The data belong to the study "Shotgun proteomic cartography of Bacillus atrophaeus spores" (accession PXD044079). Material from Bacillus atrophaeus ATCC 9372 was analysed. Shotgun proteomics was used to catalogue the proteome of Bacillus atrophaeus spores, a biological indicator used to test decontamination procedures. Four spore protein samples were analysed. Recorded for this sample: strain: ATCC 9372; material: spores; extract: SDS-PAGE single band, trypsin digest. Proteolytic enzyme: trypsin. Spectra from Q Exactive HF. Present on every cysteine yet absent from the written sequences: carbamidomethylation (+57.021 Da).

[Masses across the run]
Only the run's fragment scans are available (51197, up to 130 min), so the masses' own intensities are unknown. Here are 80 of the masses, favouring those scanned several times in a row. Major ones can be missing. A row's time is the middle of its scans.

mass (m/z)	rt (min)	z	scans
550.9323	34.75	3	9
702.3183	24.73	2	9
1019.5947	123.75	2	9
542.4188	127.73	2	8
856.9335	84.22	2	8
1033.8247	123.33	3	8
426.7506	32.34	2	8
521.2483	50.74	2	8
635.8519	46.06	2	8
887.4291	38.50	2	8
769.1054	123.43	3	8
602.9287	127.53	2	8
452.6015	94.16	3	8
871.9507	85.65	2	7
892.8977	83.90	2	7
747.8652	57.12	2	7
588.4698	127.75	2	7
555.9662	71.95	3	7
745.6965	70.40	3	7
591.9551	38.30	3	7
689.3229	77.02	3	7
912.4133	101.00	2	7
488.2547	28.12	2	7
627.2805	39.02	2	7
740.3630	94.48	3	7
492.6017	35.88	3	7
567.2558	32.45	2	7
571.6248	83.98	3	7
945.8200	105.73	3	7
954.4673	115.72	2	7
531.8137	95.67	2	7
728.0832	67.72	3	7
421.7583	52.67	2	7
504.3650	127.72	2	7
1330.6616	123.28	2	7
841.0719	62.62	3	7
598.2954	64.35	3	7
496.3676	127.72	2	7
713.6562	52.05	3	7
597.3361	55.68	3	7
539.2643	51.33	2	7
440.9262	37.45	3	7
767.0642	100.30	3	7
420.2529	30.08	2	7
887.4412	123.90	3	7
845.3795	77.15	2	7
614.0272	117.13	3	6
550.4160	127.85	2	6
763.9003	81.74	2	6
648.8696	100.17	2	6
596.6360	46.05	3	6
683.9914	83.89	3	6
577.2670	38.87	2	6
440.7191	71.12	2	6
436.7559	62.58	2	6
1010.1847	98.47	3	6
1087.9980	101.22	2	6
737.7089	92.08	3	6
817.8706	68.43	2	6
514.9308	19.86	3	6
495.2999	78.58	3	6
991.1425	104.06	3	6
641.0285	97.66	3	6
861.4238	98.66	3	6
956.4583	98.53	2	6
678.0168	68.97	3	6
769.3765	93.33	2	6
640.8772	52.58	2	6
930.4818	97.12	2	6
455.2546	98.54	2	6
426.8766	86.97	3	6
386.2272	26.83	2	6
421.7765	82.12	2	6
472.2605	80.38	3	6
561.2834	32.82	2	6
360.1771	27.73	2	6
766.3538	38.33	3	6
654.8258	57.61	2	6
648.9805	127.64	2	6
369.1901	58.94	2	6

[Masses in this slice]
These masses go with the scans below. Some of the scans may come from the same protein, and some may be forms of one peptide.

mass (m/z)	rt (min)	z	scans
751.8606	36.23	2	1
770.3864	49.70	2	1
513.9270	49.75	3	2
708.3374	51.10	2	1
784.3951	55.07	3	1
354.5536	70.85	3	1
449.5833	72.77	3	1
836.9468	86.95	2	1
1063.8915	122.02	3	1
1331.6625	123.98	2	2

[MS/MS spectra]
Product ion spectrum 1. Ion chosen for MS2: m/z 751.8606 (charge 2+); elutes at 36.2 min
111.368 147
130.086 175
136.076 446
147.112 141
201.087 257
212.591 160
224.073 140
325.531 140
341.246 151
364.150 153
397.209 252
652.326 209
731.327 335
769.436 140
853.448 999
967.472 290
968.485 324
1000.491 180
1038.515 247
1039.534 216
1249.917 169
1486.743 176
Putative IDs: {"EAYTANPEHETLK": "99%"}
Source protein: L-lysine 2,3-aminomutase (BATR1942_08565, A0ABM5LXL8)
Annotation: 130.09 y1-NH3, 136.08 imm Y, 147.11 y1, 201.09 b2, 364.15 b3, 853.45 y7, 967.47 y8, 1038.52 y9

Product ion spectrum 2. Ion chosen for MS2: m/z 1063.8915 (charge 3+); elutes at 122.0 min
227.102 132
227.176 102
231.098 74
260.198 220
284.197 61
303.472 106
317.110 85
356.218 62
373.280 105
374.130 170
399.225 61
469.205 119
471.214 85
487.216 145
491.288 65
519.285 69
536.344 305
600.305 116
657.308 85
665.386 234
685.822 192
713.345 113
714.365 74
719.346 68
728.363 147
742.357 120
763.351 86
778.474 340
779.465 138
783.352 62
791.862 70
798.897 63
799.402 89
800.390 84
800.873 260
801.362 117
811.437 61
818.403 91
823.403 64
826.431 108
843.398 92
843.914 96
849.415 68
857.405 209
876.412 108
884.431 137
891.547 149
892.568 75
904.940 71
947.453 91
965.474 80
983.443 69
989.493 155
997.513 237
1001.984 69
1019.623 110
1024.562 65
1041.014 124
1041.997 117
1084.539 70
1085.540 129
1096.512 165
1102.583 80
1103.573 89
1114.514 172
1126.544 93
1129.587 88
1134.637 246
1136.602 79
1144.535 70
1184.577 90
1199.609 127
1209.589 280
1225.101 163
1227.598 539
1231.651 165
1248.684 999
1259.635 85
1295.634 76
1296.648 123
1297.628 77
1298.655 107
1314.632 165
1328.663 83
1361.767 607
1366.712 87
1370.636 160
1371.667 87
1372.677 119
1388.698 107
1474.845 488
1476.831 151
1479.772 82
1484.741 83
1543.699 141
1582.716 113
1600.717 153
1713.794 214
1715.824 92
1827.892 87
Putative IDs: {"ETPEIRDCLISGGDGLLINDQILEYILK picked at isotope +2": "99%"}
Source protein: L-lysine 2,3-aminomutase (BATR1942_08565, A0ABM5LXL8)
Annotation: 227.10 internal PE, 227.18 internal LI, 231.10 b2, 260.20 y2, 284.20 internal GLL, 317.11 internal SGGD, 356.22 internal ILE, 373.28 y3, 399.23 internal DGLL, 536.34 y4, 665.39 y5, 763.35 b14-H2O++, 778.47 y6, 791.86 b15-H2O++, 800.87 b15++, 823.40 b7-H2O, 857.41 b16++, 891.55 y7, 904.94 b17-H2O++, 1019.62 y8, 1096.51 b9-H2O, 1114.51 b9, 1134.64 y9, 1199.61 a10, 1209.59 b10-H2O, 1227.60 b10, 1231.65 y22++, 1248.68 y10, 1296.65 b11-H2O, 1297.63 b11-NH3, 1314.63 b11, 1361.77 y11, 1371.67 b12, 1372.68 b12 isotope, 1474.85 y12, 1543.70 b14, 1582.72 b15-H2O, 1600.72 b15, 1713.79 b16

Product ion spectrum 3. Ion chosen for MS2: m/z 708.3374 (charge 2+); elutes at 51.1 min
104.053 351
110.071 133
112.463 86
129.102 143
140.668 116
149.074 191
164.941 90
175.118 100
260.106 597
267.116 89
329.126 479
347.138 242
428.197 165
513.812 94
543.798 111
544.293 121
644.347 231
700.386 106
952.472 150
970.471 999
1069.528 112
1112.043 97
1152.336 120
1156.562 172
Putative IDs: {"MQSVPLSEEMHK": "90%"}
Source protein: L-lysine 2,3-aminomutase (BATR1942_08565, A0ABM5LXL8)
Annotation: 104.05 imm M, 110.07 imm H, 129.10 y1-H2O, 260.11 b2, 329.13 b3-H2O, 347.14 b3, 428.20 b4-H2O, 970.47 y8, 1069.53 y9, 1156.56 y10

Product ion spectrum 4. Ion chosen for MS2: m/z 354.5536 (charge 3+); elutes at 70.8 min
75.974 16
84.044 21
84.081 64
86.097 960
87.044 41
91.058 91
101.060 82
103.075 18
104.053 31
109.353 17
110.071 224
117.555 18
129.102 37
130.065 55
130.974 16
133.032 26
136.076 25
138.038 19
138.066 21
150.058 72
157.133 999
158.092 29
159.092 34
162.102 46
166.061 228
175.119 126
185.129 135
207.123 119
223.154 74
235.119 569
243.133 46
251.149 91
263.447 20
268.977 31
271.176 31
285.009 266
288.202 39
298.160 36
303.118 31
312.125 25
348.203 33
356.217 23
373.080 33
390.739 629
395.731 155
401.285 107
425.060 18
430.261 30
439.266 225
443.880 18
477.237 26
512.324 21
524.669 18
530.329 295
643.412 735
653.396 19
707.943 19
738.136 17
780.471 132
Putative IDs: {"AIPHLEIIR": "99%"}
Source protein: L-lysine 2,3-aminomutase (BATR1942_08565, A0ABM5LXL8)
Annotation: 84.04 imm E-H2O, 86.10 imm L/I, 110.07 imm H, 157.13 a2, 158.09 y1-NH3, 175.12 y1, 185.13 b2, 207.12 internal PH-CO, 223.15 internal HL-CO, 235.12 internal PH, 243.13 internal LE, 251.15 internal HL, 271.18 y2-NH3, 288.20 y2, 348.20 internal IPH, 356.22 internal LEI, 390.74 y6++, 401.29 y3, 430.26 y7-H2O++, 439.27 y7++, 512.32 y4-H2O, 530.33 y4, 643.41 y5, 780.47 y6

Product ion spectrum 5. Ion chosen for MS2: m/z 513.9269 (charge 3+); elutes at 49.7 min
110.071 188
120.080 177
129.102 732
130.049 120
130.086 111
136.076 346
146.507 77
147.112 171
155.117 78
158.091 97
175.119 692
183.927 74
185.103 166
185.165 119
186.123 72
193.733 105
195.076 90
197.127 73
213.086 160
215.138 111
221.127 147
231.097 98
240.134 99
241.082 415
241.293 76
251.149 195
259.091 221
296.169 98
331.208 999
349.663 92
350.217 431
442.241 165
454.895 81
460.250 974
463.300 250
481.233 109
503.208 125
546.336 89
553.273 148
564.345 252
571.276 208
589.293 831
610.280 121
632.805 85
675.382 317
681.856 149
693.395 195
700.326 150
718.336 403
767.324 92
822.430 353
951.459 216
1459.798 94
Putative IDs: {"VIHLTEEEEEGVR": "99%"}
Source protein: L-lysine 2,3-aminomutase (BATR1942_08565, A0ABM5LXL8)
Annotation: 110.07 imm H, 158.09 y1-NH3, 175.12 y1, 185.17 a2, 197.13 internal LT-H2O, 213.09 internal TE-H2O, 215.14 internal LT, 231.10 internal TE, 241.08 internal EE-H2O, 251.15 internal IH, 259.09 internal EE, 331.21 y3, 350.22 b3, 442.24 y4-H2O, 460.25 y4, 463.30 b4, 546.34 b5-H2O, 564.35 b5, 571.28 y5-H2O, 589.29 y5, 675.38 b6-H2O, 693.40 b6, 700.33 y6-H2O, 718.34 y6, 822.43 b7

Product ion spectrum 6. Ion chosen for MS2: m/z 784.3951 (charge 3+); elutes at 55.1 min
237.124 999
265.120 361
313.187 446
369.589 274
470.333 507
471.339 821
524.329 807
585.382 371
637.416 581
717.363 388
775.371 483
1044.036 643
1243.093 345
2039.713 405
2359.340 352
Putative IDs: none found

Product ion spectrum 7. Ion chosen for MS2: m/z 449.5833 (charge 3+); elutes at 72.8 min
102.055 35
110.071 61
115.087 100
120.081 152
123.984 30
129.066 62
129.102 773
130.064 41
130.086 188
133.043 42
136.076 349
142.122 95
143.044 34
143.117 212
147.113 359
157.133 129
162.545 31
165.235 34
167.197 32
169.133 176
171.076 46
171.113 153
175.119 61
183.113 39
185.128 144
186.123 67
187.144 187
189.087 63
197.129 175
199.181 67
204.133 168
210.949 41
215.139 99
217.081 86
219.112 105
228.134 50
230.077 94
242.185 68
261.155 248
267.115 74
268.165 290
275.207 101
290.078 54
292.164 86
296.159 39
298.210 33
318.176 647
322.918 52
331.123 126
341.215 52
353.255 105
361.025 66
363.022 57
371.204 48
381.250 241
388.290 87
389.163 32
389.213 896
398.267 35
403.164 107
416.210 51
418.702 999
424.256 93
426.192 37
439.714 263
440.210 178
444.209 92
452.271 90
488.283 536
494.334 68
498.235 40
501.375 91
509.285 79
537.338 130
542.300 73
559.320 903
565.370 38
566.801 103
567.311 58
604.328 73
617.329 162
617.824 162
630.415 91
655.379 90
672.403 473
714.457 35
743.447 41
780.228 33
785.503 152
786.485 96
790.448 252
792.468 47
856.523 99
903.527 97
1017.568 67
Putative IDs: {"ITDNLCEILKK": "99%"}
Source protein: L-lysine 2,3-aminomutase (BATR1942_08565, A0ABM5LXL8)
Annotation: 102.06 imm E, 129.10 y1-H2O, 130.09 y1-NH3, 133.04 imm C(cam), 147.11 y1, 187.14 a2, 197.13 b2-H2O, 215.14 b2, 275.21 y2, 388.29 y3, 416.21 a4, 426.19 b4-H2O, 444.21 b4, 452.27 y7++, 501.38 y4, 509.29 y8++, 566.80 y9++, 617.33 y10++, 630.42 y5, 790.45 y6, 903.53 y7, 1017.57 y8
Likely co-fragmented peptide: YKPVALLAVAGGGK, 3+, precursor 448.61. Ions: 204.13 y2, 261.16 y3, 292.16 b2, 318.18 y4, 389.21 y5, 488.28 b4, 559.32 b5, 672.40 b6, 856.52 b8

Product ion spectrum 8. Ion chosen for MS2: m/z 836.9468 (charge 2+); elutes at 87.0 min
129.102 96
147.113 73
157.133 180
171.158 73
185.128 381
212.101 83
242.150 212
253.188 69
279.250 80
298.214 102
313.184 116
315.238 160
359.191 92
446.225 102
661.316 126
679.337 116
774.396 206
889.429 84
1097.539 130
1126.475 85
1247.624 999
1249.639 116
Putative IDs: {"IALQPNYVLSQSPDK": "99%"}
Source protein: L-lysine 2,3-aminomutase (BATR1942_08565, A0ABM5LXL8)
Annotation: 129.10 y1-H2O, 147.11 y1, 157.13 a2, 185.13 b2, 212.10 internal PN, 242.15 internal LQ, 298.21 b3, 313.18 internal ALQ, 359.19 y3, 446.23 y4, 661.32 y6, 679.34 y12-H2O++, 774.40 y7, 1247.62 y11

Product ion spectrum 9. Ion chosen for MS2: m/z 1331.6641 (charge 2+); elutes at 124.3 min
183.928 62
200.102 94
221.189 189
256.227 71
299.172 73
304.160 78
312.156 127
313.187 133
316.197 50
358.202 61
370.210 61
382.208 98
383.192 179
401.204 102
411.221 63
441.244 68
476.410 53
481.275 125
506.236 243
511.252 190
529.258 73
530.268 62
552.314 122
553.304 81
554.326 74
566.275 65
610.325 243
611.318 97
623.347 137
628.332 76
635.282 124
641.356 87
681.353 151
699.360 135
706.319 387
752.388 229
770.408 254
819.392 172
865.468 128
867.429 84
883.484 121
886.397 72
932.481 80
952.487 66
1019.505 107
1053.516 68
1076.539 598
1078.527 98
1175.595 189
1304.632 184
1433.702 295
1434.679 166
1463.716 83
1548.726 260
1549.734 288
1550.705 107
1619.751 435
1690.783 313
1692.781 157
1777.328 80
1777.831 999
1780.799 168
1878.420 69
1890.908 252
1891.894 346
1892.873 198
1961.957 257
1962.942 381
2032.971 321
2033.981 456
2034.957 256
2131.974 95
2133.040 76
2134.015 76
Putative IDs: unidentified
Some peaks fit a peptide that may have been co-isolated: ESIAQVAAISAADEEVGSLIAEAMER, 2+, precursor 1330.66. Ions: 304.16 y2, 401.20 b4, 506.24 y4, 529.26 b5, 628.33 b6, 635.28 y5, 706.32 y6, 770.41 b8, 883.48 b9, 932.48 y8, 1076.54 y10, 1433.70 y13, 1548.73 y14, 1619.75 y15, 1777.83 y17, 1890.91 y18, 1961.96 y19

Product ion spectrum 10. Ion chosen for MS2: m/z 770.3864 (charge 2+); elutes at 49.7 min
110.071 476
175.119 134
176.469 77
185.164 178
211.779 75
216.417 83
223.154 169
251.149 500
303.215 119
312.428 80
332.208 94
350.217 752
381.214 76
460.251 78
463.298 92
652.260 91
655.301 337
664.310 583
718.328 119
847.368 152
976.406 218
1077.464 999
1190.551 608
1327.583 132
The same neutral mass as scan 5, in a different charge state and at about the same time. Recurring here: scan 5's b3, b4, y1, y4 and y6.
Putative IDs: {"VIHLTEEEEEGVR": "99%"}
Source protein: L-lysine 2,3-aminomutase (BATR1942_08565, A0ABM5LXL8)
Annotation: 110.07 imm H, 175.12 y1, 185.16 a2, 223.15 internal IH-CO, 251.15 internal IH, 332.21 b3-H2O, 350.22 b3, 460.25 y4, 463.30 b4, 655.30 y11-H2O++, 664.31 y11++, 718.33 y6, 847.37 y7, 976.41 y8, 1077.46 y9, 1190.55 y10, 1327.58 y11

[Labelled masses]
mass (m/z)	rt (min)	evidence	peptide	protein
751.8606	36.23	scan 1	EAYTANPEHETLK	L-lysine 2,3-aminomutase (A0ABM5LXL8)
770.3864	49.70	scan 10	VIHLTEEEEEGVR	L-lysine 2,3-aminomutase (A0ABM5LXL8)
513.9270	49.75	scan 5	VIHLTEEEEEGVR	L-lysine 2,3-aminomutase (A0ABM5LXL8)
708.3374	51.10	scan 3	MQSVPLSEEMHK	L-lysine 2,3-aminomutase (A0ABM5LXL8)
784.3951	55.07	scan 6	unknown	-
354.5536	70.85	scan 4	AIPHLEIIR	L-lysine 2,3-aminomutase (A0ABM5LXL8)
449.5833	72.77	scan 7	ITDNLCEILKK	L-lysine 2,3-aminomutase (A0ABM5LXL8)
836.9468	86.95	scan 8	IALQPNYVLSQSPDK	L-lysine 2,3-aminomutase (A0ABM5LXL8)
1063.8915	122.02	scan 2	ETPEIRDCLISGGDGLLINDQILEYILK picked at isotope +2	L-lysine 2,3-aminomutase (A0ABM5LXL8)
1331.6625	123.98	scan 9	unknown	-

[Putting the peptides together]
- Scans 1, 2, 3, 4, 5, 7, 8 and 10: 7 peptides of L-lysine 2,3-aminomutase (BATR1942_08565, A0ABM5LXL8). These scans cover residues 46-58, 87-98, 168-195, 199-207, 220-230, 347-361 and 428-440 of its 472 residues.